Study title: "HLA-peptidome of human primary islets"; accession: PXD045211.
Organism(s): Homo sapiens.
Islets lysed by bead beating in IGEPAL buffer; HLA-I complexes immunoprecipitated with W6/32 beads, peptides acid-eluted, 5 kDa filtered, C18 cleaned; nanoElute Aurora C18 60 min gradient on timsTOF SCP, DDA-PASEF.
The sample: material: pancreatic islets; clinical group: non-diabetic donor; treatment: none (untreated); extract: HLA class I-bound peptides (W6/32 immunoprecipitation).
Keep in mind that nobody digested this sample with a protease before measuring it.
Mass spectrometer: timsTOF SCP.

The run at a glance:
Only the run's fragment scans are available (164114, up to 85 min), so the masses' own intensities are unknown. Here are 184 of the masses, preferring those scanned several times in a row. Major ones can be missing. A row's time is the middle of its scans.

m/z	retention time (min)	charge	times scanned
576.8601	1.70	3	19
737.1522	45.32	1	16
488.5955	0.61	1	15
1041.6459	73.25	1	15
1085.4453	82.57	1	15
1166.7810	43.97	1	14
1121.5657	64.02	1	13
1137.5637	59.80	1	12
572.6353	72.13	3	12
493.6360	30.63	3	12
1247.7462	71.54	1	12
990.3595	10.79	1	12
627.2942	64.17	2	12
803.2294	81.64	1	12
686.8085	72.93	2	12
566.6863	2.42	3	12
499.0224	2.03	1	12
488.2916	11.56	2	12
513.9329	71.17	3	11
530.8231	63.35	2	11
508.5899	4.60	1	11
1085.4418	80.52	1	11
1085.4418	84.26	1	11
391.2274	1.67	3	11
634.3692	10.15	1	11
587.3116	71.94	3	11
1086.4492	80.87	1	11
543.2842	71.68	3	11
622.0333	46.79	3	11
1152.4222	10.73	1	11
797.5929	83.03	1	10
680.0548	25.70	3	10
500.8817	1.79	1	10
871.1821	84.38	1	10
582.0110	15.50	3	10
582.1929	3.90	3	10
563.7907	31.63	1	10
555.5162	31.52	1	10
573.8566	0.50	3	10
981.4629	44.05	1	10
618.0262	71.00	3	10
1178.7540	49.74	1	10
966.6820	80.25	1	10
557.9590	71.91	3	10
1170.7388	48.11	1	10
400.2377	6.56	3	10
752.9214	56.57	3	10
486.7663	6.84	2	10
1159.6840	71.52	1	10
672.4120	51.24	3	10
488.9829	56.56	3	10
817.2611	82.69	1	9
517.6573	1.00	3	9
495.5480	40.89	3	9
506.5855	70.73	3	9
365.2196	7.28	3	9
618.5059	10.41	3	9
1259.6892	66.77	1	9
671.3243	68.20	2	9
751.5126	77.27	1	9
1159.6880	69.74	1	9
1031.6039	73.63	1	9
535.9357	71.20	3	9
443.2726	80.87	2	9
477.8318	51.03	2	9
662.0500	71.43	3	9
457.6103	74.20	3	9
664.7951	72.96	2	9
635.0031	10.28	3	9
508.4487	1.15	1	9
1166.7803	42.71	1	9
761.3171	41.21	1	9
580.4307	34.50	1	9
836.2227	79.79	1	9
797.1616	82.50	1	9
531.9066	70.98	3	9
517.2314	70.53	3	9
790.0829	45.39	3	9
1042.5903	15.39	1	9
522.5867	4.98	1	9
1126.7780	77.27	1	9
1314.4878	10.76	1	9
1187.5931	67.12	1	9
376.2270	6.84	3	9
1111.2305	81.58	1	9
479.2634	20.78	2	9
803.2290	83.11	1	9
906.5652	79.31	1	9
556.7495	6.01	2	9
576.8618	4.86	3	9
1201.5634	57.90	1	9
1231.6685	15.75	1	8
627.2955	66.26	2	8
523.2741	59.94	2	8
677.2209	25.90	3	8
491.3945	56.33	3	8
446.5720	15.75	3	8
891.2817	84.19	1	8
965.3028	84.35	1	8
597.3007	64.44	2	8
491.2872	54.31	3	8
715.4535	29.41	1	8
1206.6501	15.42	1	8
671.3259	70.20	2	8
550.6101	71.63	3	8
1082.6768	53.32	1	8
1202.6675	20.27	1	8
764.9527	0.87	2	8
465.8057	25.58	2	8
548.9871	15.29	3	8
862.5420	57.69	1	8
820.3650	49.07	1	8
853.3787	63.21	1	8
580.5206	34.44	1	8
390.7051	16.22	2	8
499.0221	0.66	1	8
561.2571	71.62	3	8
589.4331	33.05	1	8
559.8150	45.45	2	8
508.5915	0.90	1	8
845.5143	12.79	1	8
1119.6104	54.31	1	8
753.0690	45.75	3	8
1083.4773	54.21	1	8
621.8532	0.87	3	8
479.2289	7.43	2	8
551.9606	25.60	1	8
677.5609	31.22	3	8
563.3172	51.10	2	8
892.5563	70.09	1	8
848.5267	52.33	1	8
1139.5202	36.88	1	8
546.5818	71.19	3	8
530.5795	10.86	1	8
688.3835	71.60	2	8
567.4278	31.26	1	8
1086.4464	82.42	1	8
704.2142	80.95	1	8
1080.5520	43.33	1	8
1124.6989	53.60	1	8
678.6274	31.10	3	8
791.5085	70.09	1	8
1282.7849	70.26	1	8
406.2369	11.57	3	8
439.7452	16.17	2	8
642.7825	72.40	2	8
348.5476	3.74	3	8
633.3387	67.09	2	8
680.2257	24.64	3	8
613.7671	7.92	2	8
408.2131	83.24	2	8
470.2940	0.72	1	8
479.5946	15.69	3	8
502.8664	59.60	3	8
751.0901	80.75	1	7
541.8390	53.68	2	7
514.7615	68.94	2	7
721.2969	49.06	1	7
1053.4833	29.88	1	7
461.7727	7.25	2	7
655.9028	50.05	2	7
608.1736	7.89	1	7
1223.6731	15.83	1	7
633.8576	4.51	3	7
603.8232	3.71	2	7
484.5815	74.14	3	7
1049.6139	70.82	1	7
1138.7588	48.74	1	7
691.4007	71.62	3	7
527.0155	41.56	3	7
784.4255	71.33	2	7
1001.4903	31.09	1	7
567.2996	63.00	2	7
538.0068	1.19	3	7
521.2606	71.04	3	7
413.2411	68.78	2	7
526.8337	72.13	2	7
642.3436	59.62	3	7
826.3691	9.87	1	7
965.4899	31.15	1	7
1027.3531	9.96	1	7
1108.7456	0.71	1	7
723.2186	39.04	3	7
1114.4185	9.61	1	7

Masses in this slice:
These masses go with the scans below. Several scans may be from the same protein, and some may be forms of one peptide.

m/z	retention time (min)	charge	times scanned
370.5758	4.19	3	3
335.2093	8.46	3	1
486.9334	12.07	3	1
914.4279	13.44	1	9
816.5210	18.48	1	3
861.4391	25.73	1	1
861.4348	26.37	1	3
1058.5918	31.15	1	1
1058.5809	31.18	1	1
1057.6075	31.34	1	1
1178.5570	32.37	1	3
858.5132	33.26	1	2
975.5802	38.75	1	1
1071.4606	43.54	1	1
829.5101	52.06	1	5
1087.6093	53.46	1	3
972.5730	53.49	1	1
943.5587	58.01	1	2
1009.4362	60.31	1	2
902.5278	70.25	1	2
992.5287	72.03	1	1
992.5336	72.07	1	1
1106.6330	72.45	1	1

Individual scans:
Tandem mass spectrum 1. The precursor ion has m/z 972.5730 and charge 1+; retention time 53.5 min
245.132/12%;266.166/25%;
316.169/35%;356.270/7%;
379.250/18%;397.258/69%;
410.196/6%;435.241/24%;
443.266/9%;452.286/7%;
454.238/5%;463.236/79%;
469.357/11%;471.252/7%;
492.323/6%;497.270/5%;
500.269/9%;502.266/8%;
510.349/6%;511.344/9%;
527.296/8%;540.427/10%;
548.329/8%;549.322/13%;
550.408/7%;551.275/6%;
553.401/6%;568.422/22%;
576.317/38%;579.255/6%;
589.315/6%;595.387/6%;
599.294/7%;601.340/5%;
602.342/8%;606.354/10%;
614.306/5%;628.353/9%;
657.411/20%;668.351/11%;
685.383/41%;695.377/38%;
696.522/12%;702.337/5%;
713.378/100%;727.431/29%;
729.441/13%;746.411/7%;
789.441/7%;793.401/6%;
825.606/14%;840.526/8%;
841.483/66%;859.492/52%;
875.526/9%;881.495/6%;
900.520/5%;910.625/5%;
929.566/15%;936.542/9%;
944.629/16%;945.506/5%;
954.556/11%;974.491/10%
Fragment ions: 713.38 [b6] | 463.24 [b4] | 397.26 [y3] | 841.48 [b7] | 685.38 [a6] | 695.38 [b6-H2O] | 576.32 [b5] | 316.17 [b3] | 266.17 [internal HK] | 435.24 [a4] | 657.41 [y5] | 379.25 [y3-H2O] | 245.13 [b2] | 954.56 [precursor-H2O] | 875.53 [y7] | 548.33 [a5] | 510.35 [y4]
Ranking:
#1 PFAFIHKI - 99%
From: Lysine-specific demethylase 5B (KDM5B, Q9UGL1)

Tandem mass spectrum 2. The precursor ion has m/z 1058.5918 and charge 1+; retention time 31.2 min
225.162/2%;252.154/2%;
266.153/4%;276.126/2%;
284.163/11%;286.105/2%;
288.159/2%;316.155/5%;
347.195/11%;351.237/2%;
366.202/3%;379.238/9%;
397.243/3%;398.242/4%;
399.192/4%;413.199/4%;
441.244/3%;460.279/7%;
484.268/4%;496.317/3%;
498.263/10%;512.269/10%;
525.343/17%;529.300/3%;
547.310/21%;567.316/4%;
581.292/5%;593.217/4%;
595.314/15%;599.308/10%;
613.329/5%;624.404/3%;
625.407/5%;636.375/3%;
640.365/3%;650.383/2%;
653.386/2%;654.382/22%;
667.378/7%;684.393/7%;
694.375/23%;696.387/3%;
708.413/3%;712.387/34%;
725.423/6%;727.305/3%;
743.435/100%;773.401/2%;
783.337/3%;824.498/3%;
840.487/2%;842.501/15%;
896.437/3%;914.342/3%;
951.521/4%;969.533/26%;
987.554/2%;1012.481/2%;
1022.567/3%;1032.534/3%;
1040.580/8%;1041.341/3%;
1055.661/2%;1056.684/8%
Fragment ions: 743.44 [y7] | 712.39 [b7] | 969.53 [b9] | 694.38 [b7-H2O] | 654.38 [internal PVSLKE] | 547.31 [y5] | 525.34 [internal PVSLK] | 842.50 [y8] | 284.16 [internal PVS] | 347.20 [y3] | 599.31 [b6] | 512.27 [b5] | 1040.58 [precursor-H2O] | 460.28 [y4] | 684.39 [a7] | 725.42 [y7-H2O] | 316.16 [b3] | 581.29 [b6-H2O] | 266.15 [internal PVS-H2O] | 951.52 [b9-H2O] | 413.20 [b4] | 397.24 [internal PVSL] | 824.50 [y8-H2O] | 529.30 [y5-H2O] | 840.49 [b8] | 288.16 [a3]
Ranking:
#1 SEVPVSLKEA - 99%
From: Spectrin beta chain, non-erythrocytic 1 (SPTBN1, Q01082)

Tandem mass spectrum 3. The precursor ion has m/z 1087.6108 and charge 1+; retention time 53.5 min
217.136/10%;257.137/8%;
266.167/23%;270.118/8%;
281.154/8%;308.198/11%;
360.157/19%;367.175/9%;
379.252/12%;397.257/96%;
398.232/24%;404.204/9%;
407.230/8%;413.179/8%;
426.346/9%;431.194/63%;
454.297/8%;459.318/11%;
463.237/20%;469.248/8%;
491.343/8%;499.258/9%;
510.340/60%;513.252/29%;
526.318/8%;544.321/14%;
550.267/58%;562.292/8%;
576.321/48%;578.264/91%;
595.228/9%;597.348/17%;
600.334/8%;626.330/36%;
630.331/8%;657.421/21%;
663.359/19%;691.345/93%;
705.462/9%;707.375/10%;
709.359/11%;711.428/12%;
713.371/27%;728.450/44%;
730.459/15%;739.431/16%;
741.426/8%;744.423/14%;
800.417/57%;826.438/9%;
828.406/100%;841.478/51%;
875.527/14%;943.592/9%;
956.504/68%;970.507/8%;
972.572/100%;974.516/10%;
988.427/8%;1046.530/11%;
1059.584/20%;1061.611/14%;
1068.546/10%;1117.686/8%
Compared with scan 1, this peptide measures about 115.04 Da heavier. Recurring here: scan 1's y3, y4 and y7. Shifted by that mass: that scan's b4 to 578.26 (b5 here), b5 to 691.35 (b6 here), b6 to 828.41 (b7 here), b7 to 956.50 (b8 here).
Fragment ions: 828.41 [b7] | 972.57 [y8] | 397.26 [y3] | 691.35 [b6] | 578.26 [b5] | 956.50 [b8] | 431.19 [b4] | 510.34 [y4] | 550.27 [a5] | 800.42 [a7] | 576.32 [internal PFAFI] | 728.45 [y6] | 713.37 [internal PFAFIH] | 266.17 [internal HK] | 463.24 [internal PFAF] | 360.16 [b3] | 663.36 [a6] | 875.53 [y7] | 379.25 [y3-H2O] | 711.43 [y6-NH3] | 526.32 [internal FIHK] | 413.18 [b4-H2O]
Ranking:
#1 DPFAFIHKI - 99%
From: Lysine-specific demethylase 5B (KDM5B, Q9UGL1)

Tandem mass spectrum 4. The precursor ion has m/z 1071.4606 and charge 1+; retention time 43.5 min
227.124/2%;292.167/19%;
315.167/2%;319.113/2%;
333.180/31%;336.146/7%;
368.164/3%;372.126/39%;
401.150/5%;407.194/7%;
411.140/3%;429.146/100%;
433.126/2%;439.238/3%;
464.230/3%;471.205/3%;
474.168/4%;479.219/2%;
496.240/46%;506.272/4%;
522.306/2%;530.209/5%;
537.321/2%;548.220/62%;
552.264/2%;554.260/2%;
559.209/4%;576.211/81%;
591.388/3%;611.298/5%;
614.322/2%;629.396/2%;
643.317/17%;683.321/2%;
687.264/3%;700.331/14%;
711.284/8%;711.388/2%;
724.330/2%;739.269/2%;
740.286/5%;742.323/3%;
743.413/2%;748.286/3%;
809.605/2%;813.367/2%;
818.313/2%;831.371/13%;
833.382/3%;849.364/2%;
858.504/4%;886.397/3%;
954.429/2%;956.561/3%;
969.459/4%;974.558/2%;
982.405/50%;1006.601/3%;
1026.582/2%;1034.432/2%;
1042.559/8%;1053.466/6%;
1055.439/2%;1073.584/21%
Fragment ions: 429.15 [b4] | 576.21 [b5] | 548.22 [a5] | 982.41 [b8] | 496.24 [y4] | 372.13 [b3] | 333.18 [y3] | 292.17 [internal YK] | 643.32 [y5] | 700.33 [y6] | 831.37 [y7] | 711.28 [a6] | 407.19 [internal YKD] | 1053.47 [precursor-H2O] | 401.15 [a4] | 368.16 [internal GFY] | 411.14 [b4-H2O] | 439.24 [internal FYK] | 813.37 [y7-H2O] | 554.26 [internal FYKD] | 739.27 [b6] | 849.36 [b7-H2O] | 683.32 [y6-NH3] | 479.22 [y4-NH3] | 315.17 [y3-H2O]
Ranking:
#1 [-17.0265]-QEMGFYKDA - 99%
From: Spectrin beta chain, non-erythrocytic 1 (SPTBN1, Q01082)

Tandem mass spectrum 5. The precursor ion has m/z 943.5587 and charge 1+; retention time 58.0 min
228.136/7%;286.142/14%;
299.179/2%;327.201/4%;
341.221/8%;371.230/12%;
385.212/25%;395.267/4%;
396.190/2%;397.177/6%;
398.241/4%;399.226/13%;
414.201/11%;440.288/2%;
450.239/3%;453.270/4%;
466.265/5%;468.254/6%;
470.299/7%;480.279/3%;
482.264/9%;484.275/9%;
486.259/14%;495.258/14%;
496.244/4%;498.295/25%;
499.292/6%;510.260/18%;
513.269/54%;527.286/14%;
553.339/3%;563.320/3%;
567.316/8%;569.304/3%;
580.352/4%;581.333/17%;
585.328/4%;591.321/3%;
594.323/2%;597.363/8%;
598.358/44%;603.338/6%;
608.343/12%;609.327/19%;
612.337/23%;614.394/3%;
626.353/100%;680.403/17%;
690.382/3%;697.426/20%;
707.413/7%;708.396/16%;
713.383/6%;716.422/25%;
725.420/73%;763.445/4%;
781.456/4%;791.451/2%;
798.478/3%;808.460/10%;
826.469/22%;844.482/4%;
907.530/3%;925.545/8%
Fragment ions: 626.35 [b6] | 725.42 [b7] | 513.27 [b5] | 598.36 [a6] | 385.21 [internal GDIV] | 716.42 [y7] | 826.47 [b8] | 697.43 [a7] | 609.33 [b6-NH3] | 708.40 [b7-NH3] | 495.26 [b5-H2O] | 286.14 [internal IGD] | 399.23 [internal IGDI] | 608.34 [b6-H2O] | 414.20 [internal QIGD] | 808.46 [b8-H2O] | 341.22 [b3] | 925.55 [precursor-H2O] | 228.14 [b2] | 707.41 [b7-H2O] | 603.34 [y6] | 496.24 [b5-NH3] | 585.33 [y6-H2O] | 398.24 [b4] | 844.48 [y8] | 798.48 [a8]
Ranking:
#1 VQIGDIVTV - 99%
From: Small ribosomal subunit protein uS17 (RPS11, P62280)

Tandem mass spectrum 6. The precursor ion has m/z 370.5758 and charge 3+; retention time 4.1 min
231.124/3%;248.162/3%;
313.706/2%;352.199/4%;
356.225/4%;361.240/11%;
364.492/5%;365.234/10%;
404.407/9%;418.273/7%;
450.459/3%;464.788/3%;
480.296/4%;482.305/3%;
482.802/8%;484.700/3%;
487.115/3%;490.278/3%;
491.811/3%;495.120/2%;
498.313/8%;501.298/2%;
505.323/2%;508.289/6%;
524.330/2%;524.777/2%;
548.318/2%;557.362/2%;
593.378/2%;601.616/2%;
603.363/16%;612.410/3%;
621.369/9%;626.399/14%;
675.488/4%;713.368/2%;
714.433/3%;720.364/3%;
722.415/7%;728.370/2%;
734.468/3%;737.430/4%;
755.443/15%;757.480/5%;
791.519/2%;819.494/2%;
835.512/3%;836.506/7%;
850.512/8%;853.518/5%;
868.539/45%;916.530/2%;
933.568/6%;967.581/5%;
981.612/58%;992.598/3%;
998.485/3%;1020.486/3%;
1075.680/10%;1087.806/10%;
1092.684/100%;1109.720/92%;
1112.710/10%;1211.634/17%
Fragment ions: 1109.72 [precursor] | 981.61 [y8] | 868.54 [y7] | 755.44 [y6] | 626.40 [y5] | 361.24 [y3] | 482.80 [y8-NH3²⁺] | 850.51 [y7-H2O] | 498.31 [y4] | 508.29 [internal LEKH] | 356.23 [internal LLE] | 480.30 [y4-H2O] | 737.43 [y6-H2O] | 352.20 [internal HIT] | 482.31 [b8²⁺] | 612.41 [b5] | 248.16 [y2] | 313.71 [y5²⁺]
Ranking:
#1 KLLEKHITK - 99%
From: Inositol 1,4,5-trisphosphate-gated calcium channel ITPR3 (ITPR3, Q14573)

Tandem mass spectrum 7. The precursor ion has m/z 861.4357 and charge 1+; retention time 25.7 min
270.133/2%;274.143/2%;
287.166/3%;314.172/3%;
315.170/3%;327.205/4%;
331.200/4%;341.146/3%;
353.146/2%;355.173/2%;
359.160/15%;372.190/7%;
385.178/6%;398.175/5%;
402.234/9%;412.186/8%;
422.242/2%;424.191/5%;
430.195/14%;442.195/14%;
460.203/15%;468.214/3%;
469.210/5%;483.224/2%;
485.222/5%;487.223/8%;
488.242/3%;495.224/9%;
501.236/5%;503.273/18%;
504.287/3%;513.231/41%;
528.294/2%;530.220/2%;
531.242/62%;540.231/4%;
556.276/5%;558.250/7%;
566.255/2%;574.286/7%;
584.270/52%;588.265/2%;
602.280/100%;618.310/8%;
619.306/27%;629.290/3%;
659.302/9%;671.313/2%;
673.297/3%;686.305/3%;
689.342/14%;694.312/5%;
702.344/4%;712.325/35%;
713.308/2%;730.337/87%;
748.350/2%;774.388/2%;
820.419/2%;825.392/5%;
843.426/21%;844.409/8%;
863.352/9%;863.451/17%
Fragment ions: 602.28 [b7] | 730.34 [b8] | 531.24 [b6] | 584.27 [b7-H2O] | 513.23 [b6-H2O] | 712.33 [b8-H2O] | 843.43 [precursor-H2O] | 359.16 [b4] | 460.20 [b5] | 442.20 [b5-H2O] | 689.34 [y7] | 402.23 [y4] | 844.41 [precursor-NH3] | 618.31 [y6] | 574.29 [a7] | 372.19 [internal TAAQ] | 331.20 [y3] | 702.34 [a8] | 341.15 [b4-H2O] | 713.31 [b8-NH3]
Ranking:
#1 TAADTAAQI - 99%
From: HLA class I histocompatibility antigen, B alpha chain (HLA-B, P01889) (or a close relative)

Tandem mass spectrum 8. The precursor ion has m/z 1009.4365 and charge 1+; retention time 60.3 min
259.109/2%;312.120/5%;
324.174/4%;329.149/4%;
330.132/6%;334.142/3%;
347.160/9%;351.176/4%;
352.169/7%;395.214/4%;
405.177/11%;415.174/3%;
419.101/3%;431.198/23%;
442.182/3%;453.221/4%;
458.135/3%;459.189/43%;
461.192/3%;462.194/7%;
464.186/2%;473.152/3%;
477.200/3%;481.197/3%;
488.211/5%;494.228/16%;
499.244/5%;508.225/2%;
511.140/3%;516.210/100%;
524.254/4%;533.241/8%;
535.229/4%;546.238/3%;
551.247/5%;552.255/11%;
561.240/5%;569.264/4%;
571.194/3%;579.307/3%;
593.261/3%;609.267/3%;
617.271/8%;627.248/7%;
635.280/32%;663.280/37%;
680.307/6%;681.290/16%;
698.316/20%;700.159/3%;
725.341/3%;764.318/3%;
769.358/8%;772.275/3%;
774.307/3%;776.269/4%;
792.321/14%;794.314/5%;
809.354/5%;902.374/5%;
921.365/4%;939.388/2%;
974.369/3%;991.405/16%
Fragment ions: 516.21 [b5] | 459.19 [b4] | 663.28 [b6] | 635.28 [a6] | 431.20 [a4] | 698.32 [y6] | 681.29 [y6-NH3] | 494.23 [y4] | 792.32 [b7] | 405.18 [internal FEQ] | 347.16 [y3] | 769.36 [y7] | 533.24 [y5-H2O] | 352.17 [internal FGF] | 462.19 [internal GFEQ] | 680.31 [y6-H2O] | 312.12 [b3] | 551.25 [y5] | 488.21 [a5] | 902.37 [b8-H2O] | 329.15 [y3-H2O] | 774.31 [b7-H2O] | 764.32 [a7] | 334.14 [internal GFE] | 477.20 [y4-NH3]
Ranking:
#1 [-17.0265]-QEAFGFEQA - 99%
From: Lysine-specific demethylase 5B (KDM5B, Q9UGL1)

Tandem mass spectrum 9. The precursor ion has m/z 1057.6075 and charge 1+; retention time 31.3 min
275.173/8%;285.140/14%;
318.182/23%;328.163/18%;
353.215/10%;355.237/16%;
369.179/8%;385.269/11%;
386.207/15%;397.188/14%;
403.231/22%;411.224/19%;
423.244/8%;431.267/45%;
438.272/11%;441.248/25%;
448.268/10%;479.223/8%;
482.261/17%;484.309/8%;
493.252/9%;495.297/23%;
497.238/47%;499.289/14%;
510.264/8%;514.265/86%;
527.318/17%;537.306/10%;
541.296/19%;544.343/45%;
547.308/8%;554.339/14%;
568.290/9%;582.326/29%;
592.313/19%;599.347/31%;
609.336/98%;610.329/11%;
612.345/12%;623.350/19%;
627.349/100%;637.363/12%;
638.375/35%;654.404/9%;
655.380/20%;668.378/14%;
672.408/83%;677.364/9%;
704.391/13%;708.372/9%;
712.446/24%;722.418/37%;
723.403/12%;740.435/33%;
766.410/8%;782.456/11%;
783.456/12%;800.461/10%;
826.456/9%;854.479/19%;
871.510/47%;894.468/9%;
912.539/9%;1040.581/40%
Fragment ions: 627.35 [b6] | 609.34 [b6-H2O] | 514.27 [b5] | 672.41 [y6] | 871.51 [y8] | 497.24 [b5-NH3] | 544.34 [y5] | 431.27 [y4] | 1040.58 [precursor-NH3] | 722.42 [b7-H2O] | 740.44 [b7] | 599.35 [a6] | 441.25 [internal AQQL] | 712.45 [a7] | 318.18 [y3] | 655.38 [y6-NH3] | 854.48 [b8] | 328.16 [internal AQQ] | 527.32 [y5-NH3] | 355.24 [internal QLL] | 386.21 [b4] | 723.40 [b7-NH3] | 610.33 [b6-NH3] | 800.46 [y7] | 894.47 [b9-NH3]
Ranking:
#1 SVAQQLLNGK - 99%
From: Lysine-specific demethylase 5B (KDM5B, Q9UGL1)

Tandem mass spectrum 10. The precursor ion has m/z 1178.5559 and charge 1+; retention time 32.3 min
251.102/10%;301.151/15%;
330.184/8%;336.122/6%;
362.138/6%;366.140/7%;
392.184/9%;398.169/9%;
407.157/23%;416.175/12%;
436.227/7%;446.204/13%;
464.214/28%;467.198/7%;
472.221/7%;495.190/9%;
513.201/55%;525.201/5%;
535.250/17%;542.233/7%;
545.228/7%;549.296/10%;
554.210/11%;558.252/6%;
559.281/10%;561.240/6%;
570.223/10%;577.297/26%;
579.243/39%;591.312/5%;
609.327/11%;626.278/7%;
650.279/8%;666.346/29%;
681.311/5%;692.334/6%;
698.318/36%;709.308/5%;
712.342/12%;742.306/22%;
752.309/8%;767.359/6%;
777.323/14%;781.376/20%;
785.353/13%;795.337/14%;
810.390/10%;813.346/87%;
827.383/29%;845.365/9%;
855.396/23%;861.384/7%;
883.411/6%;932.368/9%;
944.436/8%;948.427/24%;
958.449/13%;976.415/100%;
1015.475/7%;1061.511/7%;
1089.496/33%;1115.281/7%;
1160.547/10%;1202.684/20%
Fragment ions: 976.42 [b8] | 813.35 [b7] | 513.20 [b4] | 698.32 [b6] | 1089.50 [b9] | 666.35 [y6] | 464.21 [internal YDGK] | 948.43 [a8] | 407.16 [internal AYDG] | 781.38 [y7] | 301.15 [internal DGK] | 795.34 [b7-H2O] | 785.35 [a7] | 416.18 [internal DGKD] | 609.33 [y5] | 570.22 [b5] | 398.17 [b3] | 392.18 [internal DYI] | 944.44 [y8] | 1061.51 [a9] | 542.23 [a5] | 1015.48 [y9] | 336.12 [internal YDG] | 591.31 [y5-H2O]
Ranking:
#1 YAYDGKDYIA - 70%
#2 YAYDGKDYLA - 30%
From: HLA class I histocompatibility antigen, B alpha chain (HLA-B, P01889) (or a close relative)

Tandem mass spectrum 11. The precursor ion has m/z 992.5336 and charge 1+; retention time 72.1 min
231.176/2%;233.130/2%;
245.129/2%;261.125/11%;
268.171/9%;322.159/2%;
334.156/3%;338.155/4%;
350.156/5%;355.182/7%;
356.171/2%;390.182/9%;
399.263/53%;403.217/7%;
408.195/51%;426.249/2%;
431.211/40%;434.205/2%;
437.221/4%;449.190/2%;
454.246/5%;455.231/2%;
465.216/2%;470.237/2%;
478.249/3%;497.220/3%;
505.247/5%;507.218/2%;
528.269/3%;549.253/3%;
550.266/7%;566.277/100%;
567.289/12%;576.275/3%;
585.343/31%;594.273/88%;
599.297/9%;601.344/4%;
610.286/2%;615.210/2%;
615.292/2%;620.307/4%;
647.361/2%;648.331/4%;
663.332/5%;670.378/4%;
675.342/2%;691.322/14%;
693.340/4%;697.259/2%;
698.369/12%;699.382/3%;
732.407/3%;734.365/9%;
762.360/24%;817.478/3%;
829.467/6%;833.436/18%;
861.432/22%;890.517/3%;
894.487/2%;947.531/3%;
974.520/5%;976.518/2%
Fragment ions: 566.28 [a4] | 594.27 [b4] | 399.26 [y4] | 408.20 [b3] | 431.21 [internal PFW] | 585.34 [y5] | 762.36 [b6] | 861.43 [b7] | 833.44 [a7] | 691.32 [b5] | 698.37 [internal PFWPAV] | 567.29 [a4 iso1] | 261.13 [b2] | 734.37 [a6] | 599.30 [internal PFWPA] | 268.17 [internal PAV] | 355.18 [internal WPA] | 829.47 [y7] | 454.25 [internal WPAV] | 663.33 [a5] | 974.52 [precursor-H2O] | 699.38 [internal PFWPAV iso1] | 528.27 [internal PFWP] | 576.28 [b4-H2O] | 732.41 [y6] | 334.16 [internal FW] | 245.13 [internal PF] | 233.13 [a2] | 231.18 [y2]
Ranking:
#1 YPFWPAVI - 99%
From: PWWP domain-containing DNA repair factor 3B (PWWP3B, Q5H9M0)

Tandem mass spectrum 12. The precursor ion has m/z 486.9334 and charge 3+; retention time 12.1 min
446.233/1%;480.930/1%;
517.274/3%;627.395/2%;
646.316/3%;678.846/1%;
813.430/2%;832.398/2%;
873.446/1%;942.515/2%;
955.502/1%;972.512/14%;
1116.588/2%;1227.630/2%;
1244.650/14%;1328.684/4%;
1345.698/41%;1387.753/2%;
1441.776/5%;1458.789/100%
Fragment ions: 1458.79 [precursor] | 1345.70 [y11] | 1244.65 [y10] | 1328.68 [y11-NH3] | 646.32 [y6] | 517.27 [y5] | 627.40 [b5] | 1227.63 [y10-NH3] | 832.40 [y7] | 1116.59 [y9] | 942.52 [b7] | 446.23 [y4] | 480.93 [precursor-H2O³⁺]
Ranking:
#1 ITQRKWEAAREA - 99%
From: HLA class I histocompatibility antigen, B alpha chain (HLA-B, P01889)

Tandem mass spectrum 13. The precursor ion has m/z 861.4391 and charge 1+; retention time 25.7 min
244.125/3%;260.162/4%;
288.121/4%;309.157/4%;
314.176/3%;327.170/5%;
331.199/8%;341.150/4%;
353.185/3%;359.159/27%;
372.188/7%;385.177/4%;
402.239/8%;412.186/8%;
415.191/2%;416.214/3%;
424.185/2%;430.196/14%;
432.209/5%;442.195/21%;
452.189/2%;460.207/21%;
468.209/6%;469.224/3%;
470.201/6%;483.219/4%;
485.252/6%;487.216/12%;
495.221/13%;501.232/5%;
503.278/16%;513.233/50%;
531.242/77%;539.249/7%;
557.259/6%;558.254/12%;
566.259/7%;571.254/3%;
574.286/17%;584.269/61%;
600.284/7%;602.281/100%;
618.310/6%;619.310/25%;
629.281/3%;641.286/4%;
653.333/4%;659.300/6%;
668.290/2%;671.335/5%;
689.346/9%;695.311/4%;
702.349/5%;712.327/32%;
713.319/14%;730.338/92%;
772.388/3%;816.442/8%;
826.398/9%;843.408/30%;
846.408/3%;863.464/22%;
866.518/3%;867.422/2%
Same precursor as scan 7 and at about the same time. The peaks in common include scan 7's b5, b6, b7, b8, y3, y4, y6 and y7.
Fragment ions: 602.28 [b7] | 730.34 [b8] | 531.24 [b6] | 584.27 [b7-H2O] | 513.23 [b6-H2O] | 712.33 [b8-H2O] | 843.41 [precursor-H2O] | 359.16 [b4] | 460.21 [b5] | 442.20 [b5-H2O] | 574.29 [a7] | 503.28 [y5] | 713.32 [b8-NH3] | 689.35 [y7] | 402.24 [y4] | 331.20 [y3] | 372.19 [internal TAAQ] | 618.31 [y6] | 432.21 [a5] | 671.34 [y7-H2O] | 702.35 [a8] | 341.15 [b4-H2O] | 260.16 [y2] | 288.12 [internal ADT] | 244.13 [b3]
Ranking:
#1 TAADTAAQI - 99%
From: HLA class I histocompatibility antigen, B alpha chain (HLA-B, P01889) (or a close relative)

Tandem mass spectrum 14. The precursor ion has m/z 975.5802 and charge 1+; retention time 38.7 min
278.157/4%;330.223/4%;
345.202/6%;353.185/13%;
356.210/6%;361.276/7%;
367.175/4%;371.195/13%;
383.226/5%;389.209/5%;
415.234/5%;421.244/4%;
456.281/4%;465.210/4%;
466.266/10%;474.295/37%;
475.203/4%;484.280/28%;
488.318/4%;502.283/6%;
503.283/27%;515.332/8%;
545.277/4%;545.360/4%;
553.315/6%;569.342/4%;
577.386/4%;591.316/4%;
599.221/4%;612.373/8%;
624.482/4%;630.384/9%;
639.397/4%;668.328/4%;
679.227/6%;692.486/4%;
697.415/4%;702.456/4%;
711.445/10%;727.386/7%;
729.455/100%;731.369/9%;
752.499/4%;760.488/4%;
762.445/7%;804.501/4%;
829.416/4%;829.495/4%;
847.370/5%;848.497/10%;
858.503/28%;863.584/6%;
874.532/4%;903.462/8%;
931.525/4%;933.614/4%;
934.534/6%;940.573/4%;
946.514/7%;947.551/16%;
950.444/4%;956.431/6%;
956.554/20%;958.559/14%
Fragment ions: 729.46 [b7] | 474.30 [y4] | 858.50 [b8] | 484.28 [b5-H2O] | 958.56 [precursor-NH3] | 371.20 [b4-H2O] | 711.45 [b7-H2O] | 630.38 [b6] | 612.37 [b6-H2O] | 502.28 [b5] | 389.21 [b4] | 874.53 [y8] | 456.28 [y4-H2O]
Ranking:
#1 TLSSIKVEV - 99%
From: Matrix-remodeling-associated protein 5 (MXRA5, Q9NR99)

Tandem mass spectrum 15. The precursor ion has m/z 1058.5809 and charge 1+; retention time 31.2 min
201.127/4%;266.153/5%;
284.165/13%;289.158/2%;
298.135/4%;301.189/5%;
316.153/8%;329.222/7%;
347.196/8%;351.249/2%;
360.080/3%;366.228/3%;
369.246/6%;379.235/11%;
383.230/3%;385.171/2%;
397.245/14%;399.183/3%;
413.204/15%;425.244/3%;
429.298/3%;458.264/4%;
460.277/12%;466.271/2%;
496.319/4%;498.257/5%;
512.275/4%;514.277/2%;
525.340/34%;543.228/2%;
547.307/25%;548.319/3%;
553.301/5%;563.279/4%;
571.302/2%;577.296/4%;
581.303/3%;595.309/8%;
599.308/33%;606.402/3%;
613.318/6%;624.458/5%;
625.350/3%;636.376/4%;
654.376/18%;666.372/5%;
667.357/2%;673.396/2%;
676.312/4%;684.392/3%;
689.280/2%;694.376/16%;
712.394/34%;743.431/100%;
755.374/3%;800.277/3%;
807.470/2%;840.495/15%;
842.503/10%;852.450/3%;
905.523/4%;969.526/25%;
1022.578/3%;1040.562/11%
The same precursor as scan 2 and at about the same time. Recurring here: scan 2's b7, b8, b9, y3, y4, y5, y7 and y8.
Fragment ions: 743.43 [y7] | 525.34 [internal PVSLK] | 712.39 [b7] | 599.31 [b6] | 547.31 [y5] | 969.53 [b9] | 694.38 [b7-H2O] | 840.50 [b8] | 413.20 [b4] | 397.25 [internal PVSL] | 284.17 [internal PVS] | 460.28 [y4] | 1040.56 [precursor-H2O] | 842.50 [y8] | 347.20 [y3] | 316.15 [b3] | 329.22 [internal SLK] | 266.15 [internal PVS-H2O] | 512.28 [b5] | 458.26 [internal SLKE] | 201.13 [internal SL] | 581.30 [b6-H2O] | 425.24 [internal EVPV] | 684.39 [a7] | 548.32 [y5 iso1] | 383.23 [internal VPVS]
Ranking:
#1 SEVPVSLKEA - 99%
From: Spectrin beta chain, non-erythrocytic 1 (SPTBN1, Q01082)

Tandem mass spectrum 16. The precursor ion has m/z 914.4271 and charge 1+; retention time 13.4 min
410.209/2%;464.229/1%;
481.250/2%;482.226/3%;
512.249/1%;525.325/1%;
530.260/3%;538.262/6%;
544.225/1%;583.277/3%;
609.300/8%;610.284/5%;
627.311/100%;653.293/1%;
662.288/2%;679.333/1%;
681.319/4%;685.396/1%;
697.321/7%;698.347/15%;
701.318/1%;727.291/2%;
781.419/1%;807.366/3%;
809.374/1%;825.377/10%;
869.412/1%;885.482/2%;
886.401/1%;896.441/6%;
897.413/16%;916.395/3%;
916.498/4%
Fragment ions: 627.31 [y6] | 698.35 [y7] | 825.38 [b8] | 609.30 [y6-H2O] | 697.32 [b7] | 538.26 [internal PPTNQ] | 610.28 [y6-NH3] | 681.32 [y7-NH3] | 583.28 [b6] | 530.26 [y5] | 482.23 [b5] | 807.37 [b8-H2O] | 410.21 [internal PPTN] | 809.37 [y8-H2O] | 512.25 [y5-H2O]
Ranking:
#1 SEAPPTNQA - 99%
From: Melanoma-associated antigen D1 (MAGED1, Q9Y5V3)

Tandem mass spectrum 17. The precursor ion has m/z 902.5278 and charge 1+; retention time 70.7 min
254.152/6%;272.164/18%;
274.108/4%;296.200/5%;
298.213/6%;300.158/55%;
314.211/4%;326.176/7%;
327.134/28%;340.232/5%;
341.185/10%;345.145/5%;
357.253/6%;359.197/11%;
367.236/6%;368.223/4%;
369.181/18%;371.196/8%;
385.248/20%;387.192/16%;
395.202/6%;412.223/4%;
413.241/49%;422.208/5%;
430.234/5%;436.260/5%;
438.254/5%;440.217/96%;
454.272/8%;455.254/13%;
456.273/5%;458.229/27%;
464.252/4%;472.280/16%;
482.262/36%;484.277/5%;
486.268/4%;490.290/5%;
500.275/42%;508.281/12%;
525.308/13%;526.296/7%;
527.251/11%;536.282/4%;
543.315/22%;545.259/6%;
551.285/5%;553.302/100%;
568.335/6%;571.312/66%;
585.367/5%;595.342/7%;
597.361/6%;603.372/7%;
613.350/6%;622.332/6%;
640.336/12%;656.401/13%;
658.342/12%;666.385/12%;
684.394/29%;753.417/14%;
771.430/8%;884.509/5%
Fragment ions: 553.30 [b6-H2O] | 571.31 [b6] | 300.16 [b3] | 413.24 [b4] | 500.28 [b5] | 482.26 [b5-H2O] | 684.39 [b7] | 543.32 [a6] | 385.25 [y4-H2O] | 272.16 [a3] | 472.28 [y5-H2O] | 753.42 [b8-H2O] | 656.40 [a7] | 666.39 [b7-H2O] | 359.20 [internal SALS] | 771.43 [b8] | 603.37 [y6] | 298.21 [internal ALL] | 585.37 [y6-H2O] | 490.29 [y5] | 884.51 [precursor-H2O] | 314.21 [y3-H2O]
Ranking:
#1 DALLSALSI - 99%
From: Spectrin beta chain, non-erythrocytic 1 (SPTBN1, Q01082)

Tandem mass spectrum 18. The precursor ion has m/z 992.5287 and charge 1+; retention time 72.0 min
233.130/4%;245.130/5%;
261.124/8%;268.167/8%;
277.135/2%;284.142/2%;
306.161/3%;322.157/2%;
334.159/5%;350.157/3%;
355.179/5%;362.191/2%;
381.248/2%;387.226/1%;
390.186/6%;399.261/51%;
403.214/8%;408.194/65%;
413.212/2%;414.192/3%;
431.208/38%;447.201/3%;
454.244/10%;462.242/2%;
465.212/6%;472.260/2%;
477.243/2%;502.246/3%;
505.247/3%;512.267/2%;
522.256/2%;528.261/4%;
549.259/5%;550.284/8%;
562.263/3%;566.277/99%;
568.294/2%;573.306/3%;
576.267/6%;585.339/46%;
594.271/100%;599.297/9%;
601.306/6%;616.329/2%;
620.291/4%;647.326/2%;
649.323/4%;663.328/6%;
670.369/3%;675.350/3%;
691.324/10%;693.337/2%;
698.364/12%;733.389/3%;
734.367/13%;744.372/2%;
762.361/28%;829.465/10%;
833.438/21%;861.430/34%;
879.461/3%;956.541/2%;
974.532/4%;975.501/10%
Same precursor as scan 11 and at about the same time. The peaks in common include that scan's b3, b4, b5, b6, b7, y4, y5 and y7.
Fragment ions: 594.27 [b4] | 566.28 [a4] | 408.19 [b3] | 399.26 [y4] | 585.34 [y5] | 431.21 [internal PFW] | 861.43 [b7] | 762.36 [b6] | 833.44 [a7] | 734.37 [a6] | 698.36 [internal PFWPAV] | 454.24 [internal WPAV] | 691.32 [b5] | 975.50 [precursor-NH3] | 829.47 [y7] | 599.30 [internal PFWPA] | 261.12 [b2] | 268.17 [internal PAV] | 663.33 [a5] | 576.27 [b4-H2O] | 355.18 [internal WPA] | 334.16 [internal FW] | 245.13 [internal PF] | 528.26 [internal PFWP] | 233.13 [a2] | 502.25 [internal FWPA] | 306.16 [internal FW-CO] | 381.25 [y4-H2O] | 284.14 [internal WP]
Ranking:
#1 YPFWPAVI - 99%
From: PWWP domain-containing DNA repair factor 3B (PWWP3B, Q5H9M0)

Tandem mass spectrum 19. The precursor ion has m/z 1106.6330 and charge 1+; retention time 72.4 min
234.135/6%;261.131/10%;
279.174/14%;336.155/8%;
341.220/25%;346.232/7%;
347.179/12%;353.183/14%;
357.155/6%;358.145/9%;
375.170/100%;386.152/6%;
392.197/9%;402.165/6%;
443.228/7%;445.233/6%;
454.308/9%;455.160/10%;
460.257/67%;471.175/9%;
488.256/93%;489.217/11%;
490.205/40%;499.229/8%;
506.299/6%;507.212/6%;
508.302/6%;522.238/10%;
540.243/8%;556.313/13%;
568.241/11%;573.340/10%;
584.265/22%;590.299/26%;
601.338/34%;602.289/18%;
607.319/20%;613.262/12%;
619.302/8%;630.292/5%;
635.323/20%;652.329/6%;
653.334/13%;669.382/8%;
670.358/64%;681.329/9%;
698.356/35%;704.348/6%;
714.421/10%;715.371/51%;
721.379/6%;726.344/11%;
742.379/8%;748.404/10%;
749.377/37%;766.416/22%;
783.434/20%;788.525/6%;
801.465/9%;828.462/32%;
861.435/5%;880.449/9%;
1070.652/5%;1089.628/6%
Fragment ions: 375.17 [internal NPY] | 488.26 [internal LNPY] | 715.37 [b6] | 749.38 [y6-NH3] | 698.36 [b6-NH3] | 601.34 [b5] | 828.46 [b7] | 341.22 [b3] | 766.42 [y6] | 635.32 [internal PYNLF] | 279.17 [y2] | 489.22 [internal NPYN] | 573.34 [a5] | 880.45 [y7] | 506.30 [y4] | 652.33 [y5-NH3]
Ranking:
#1 ILNPYNLFL - 99%
From: Lysine-specific demethylase 5B (KDM5B, Q9UGL1)

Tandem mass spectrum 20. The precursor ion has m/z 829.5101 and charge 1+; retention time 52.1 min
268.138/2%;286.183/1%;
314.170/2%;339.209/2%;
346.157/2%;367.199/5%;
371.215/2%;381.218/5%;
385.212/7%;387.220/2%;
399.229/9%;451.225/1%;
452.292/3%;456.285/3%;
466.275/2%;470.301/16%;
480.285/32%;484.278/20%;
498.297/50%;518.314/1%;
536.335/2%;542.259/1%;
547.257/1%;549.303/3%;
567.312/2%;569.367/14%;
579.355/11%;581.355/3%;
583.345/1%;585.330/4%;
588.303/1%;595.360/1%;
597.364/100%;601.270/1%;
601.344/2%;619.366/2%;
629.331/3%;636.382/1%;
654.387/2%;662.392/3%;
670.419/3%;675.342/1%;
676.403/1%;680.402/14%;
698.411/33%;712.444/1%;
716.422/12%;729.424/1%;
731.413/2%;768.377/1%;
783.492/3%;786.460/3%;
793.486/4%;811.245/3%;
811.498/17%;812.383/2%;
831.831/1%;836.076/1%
Fragment ions: 597.36 [b6] | 498.30 [b5] | 698.41 [b7] | 480.29 [b5-H2O] | 484.28 [internal PTSVV] | 811.50 [precursor-H2O] | 470.30 [a5] | 569.37 [a6] | 680.40 [b7-H2O] | 716.42 [y7] | 579.36 [b6-H2O] | 399.23 [b4] | 385.21 [internal PTSV] | 381.22 [b4-H2O] | 585.33 [internal PTSVVT] | 670.42 [a7] | 601.34 [y6-H2O] | 387.22 [internal TSVV] | 619.37 [y6] | 518.31 [y5]
Ranking:
#1 LPTSVVTI - 98%
From: Spectrin beta chain, non-erythrocytic 1 (SPTBN1, Q01082)

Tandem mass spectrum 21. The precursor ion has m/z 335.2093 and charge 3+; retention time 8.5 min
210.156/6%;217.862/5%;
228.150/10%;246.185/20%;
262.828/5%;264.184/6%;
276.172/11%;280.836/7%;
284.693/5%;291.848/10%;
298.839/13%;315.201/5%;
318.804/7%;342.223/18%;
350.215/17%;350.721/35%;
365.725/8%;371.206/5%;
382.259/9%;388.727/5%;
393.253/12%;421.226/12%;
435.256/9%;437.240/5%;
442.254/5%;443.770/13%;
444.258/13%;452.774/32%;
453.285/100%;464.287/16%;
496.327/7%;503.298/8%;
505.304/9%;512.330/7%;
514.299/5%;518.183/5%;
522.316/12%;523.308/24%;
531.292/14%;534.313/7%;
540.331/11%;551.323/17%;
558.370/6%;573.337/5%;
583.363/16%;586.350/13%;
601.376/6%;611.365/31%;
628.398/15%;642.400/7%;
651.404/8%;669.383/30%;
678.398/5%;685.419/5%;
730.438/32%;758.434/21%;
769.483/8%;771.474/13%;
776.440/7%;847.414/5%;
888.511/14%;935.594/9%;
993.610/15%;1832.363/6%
Fragment ions: 453.29 [b4] | 730.44 [a7] | 611.37 [b6] | 523.31 [b5-NH3] | 758.43 [b7] | 246.19 [y2] | 551.32 [y5] | 464.29 [y4] | 583.36 [a6] | 531.29 [internal PKSAF] | 443.77 [b8²⁺] | 393.25 [y3] | 522.32 [b5-H2O] | 540.33 [b5] | 276.17 [y5²⁺] | 228.15 [b2] | 382.26 [internal RPK] | 435.26 [b8-NH3²⁺] | 534.31 [y5-NH3] | 512.33 [a5] | 776.44 [y7] | 371.21 [b7-NH3²⁺] | 388.73 [y7²⁺]
Ranking:
#1 ARPKSAFKV - 99%
From: Melanoma-associated antigen D1 (MAGED1, Q9Y5V3)

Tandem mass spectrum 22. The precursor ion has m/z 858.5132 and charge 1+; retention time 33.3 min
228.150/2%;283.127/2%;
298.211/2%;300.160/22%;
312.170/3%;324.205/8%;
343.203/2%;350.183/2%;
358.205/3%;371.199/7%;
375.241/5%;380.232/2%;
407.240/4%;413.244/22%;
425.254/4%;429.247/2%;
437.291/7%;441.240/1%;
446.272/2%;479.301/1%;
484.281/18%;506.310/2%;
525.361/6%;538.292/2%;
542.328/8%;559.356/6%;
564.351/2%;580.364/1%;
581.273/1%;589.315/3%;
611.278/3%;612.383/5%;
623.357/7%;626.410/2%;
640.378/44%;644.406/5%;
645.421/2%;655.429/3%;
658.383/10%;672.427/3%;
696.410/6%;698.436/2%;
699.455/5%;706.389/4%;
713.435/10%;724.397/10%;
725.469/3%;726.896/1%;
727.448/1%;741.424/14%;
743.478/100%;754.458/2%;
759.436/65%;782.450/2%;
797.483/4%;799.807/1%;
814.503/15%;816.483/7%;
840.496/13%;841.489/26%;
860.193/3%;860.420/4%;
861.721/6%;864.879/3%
Fragment ions: 743.48 [y7] | 640.38 [b6] | 841.49 [precursor-NH3] | 413.24 [b4] | 300.16 [b3] | 484.28 [b5] | 741.42 [b7] | 840.50 [precursor-H2O] | 713.44 [a7] | 724.40 [b7-NH3] | 542.33 [y5-NH3] | 623.36 [b6-NH3] | 559.36 [y5] | 612.38 [a6] | 375.24 [y3] | 672.43 [y6] | 655.43 [y6-NH3] | 725.47 [y7-H2O] | 446.27 [y4] | 298.21 [internal AIL] | 228.15 [internal AR] | 429.25 [y4-NH3]
Ranking:
#1 DAILARTV - 98%
From: Laminin subunit beta-2 (LAMB2, P55268)

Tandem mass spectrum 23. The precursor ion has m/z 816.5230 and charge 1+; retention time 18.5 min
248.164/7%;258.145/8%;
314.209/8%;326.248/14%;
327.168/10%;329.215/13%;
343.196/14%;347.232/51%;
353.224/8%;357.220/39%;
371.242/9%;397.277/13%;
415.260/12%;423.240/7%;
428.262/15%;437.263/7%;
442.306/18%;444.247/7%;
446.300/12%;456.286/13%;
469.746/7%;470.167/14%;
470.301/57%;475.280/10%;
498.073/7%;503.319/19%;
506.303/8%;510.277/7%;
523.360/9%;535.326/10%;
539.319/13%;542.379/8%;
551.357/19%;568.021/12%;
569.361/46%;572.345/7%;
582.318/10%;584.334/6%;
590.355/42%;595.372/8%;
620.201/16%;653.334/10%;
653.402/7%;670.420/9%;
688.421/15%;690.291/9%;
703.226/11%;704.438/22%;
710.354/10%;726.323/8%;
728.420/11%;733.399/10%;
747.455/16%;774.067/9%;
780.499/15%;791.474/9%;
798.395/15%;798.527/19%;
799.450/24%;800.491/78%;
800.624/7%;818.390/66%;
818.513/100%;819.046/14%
Fragment ions: 470.30 [b5] | 347.23 [y3] | 569.36 [b6] | 590.36 [y6] | 357.22 [internal LSGV] | 551.36 [b6-H2O] | 798.53 [precursor-H2O] | 503.32 [y5] | 442.31 [a5] | 343.20 [internal SGVV] | 329.22 [y3-H2O] | 446.30 [y4] | 670.42 [b7] | 353.22 [b4-H2O] | 314.21 [b3] | 258.15 [internal LSG] | 248.16 [y2] | 572.35 [y6-H2O]
Ranking:
#1 ILSGVVTK - 99%
From: Small ribosomal subunit protein uS17 (RPS11, P62280)

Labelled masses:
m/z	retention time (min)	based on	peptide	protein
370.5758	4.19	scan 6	KLLEKHITK	ITPR3
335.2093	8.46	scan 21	ARPKSAFKV	MAGED1
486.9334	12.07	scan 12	ITQRKWEAAREA	HLA-B
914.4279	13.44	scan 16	SEAPPTNQA	MAGED1
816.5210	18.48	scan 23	ILSGVVTK	RPS11
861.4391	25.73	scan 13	TAADTAAQI	HLA-B (or a close relative)
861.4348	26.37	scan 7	TAADTAAQI	HLA-B (or a close relative)
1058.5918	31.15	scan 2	SEVPVSLKEA	SPTBN1
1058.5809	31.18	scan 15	SEVPVSLKEA	SPTBN1
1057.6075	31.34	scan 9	SVAQQLLNGK	KDM5B
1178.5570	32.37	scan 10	YAYDGKDYIA (I or L uncertain)	HLA-B (or a close relative)
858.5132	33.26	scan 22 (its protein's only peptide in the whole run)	DAILARTV	LAMB2 (rests on one peptide)
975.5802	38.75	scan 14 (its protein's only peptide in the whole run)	TLSSIKVEV	MXRA5 (rests on one peptide)
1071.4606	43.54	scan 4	[-17.0265]-QEMGFYKDA	SPTBN1
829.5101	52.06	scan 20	LPTSVVTI	SPTBN1
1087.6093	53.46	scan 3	DPFAFIHKI	KDM5B
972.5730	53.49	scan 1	PFAFIHKI	KDM5B
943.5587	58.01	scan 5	VQIGDIVTV	RPS11
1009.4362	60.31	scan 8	[-17.0265]-QEAFGFEQA	KDM5B
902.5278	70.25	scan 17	DALLSALSI	SPTBN1
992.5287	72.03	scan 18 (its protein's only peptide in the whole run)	YPFWPAVI	PWWP3B (rests on one peptide)
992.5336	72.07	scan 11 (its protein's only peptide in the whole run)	YPFWPAVI	PWWP3B (rests on one peptide)
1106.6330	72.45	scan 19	ILNPYNLFL	KDM5B

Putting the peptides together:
- Scans 1, 3, 8, 9 and 19: 5 peptides of Lysine-specific demethylase 5B (KDM5B, Q9UGL1). These scans cover residues 44-52, 178-186, 365-373 and 812-821 of its 1544 residues.
- Scans 2, 4, 15, 17 and 20: 4 peptides of Spectrin beta chain, non-erythrocytic 1 (SPTBN1, Q01082). These scans cover residues 949-957, 2232-2240, 2251-2260 and 2329-2336 of its 2364 residues.
- Scans 5 and 23: 2 peptides of Small ribosomal subunit protein uS17 (RPS11, P62280). These scans cover residues 72-79 and 120-128 of its 158 residues.
- Scans 7, 10, 12 and 13: 3 peptides of HLA class I histocompatibility antigen, B alpha chain (HLA-B, P01889). These scans cover residues 140-149 and 158-177 of its 362 residues. 2 of the peptides could also come from a close relative.
- Scans 16 and 21: 2 peptides of Melanoma-associated antigen D1 (MAGED1, Q9Y5V3). These scans cover residues 37-45 and 72-80 of its 778 residues.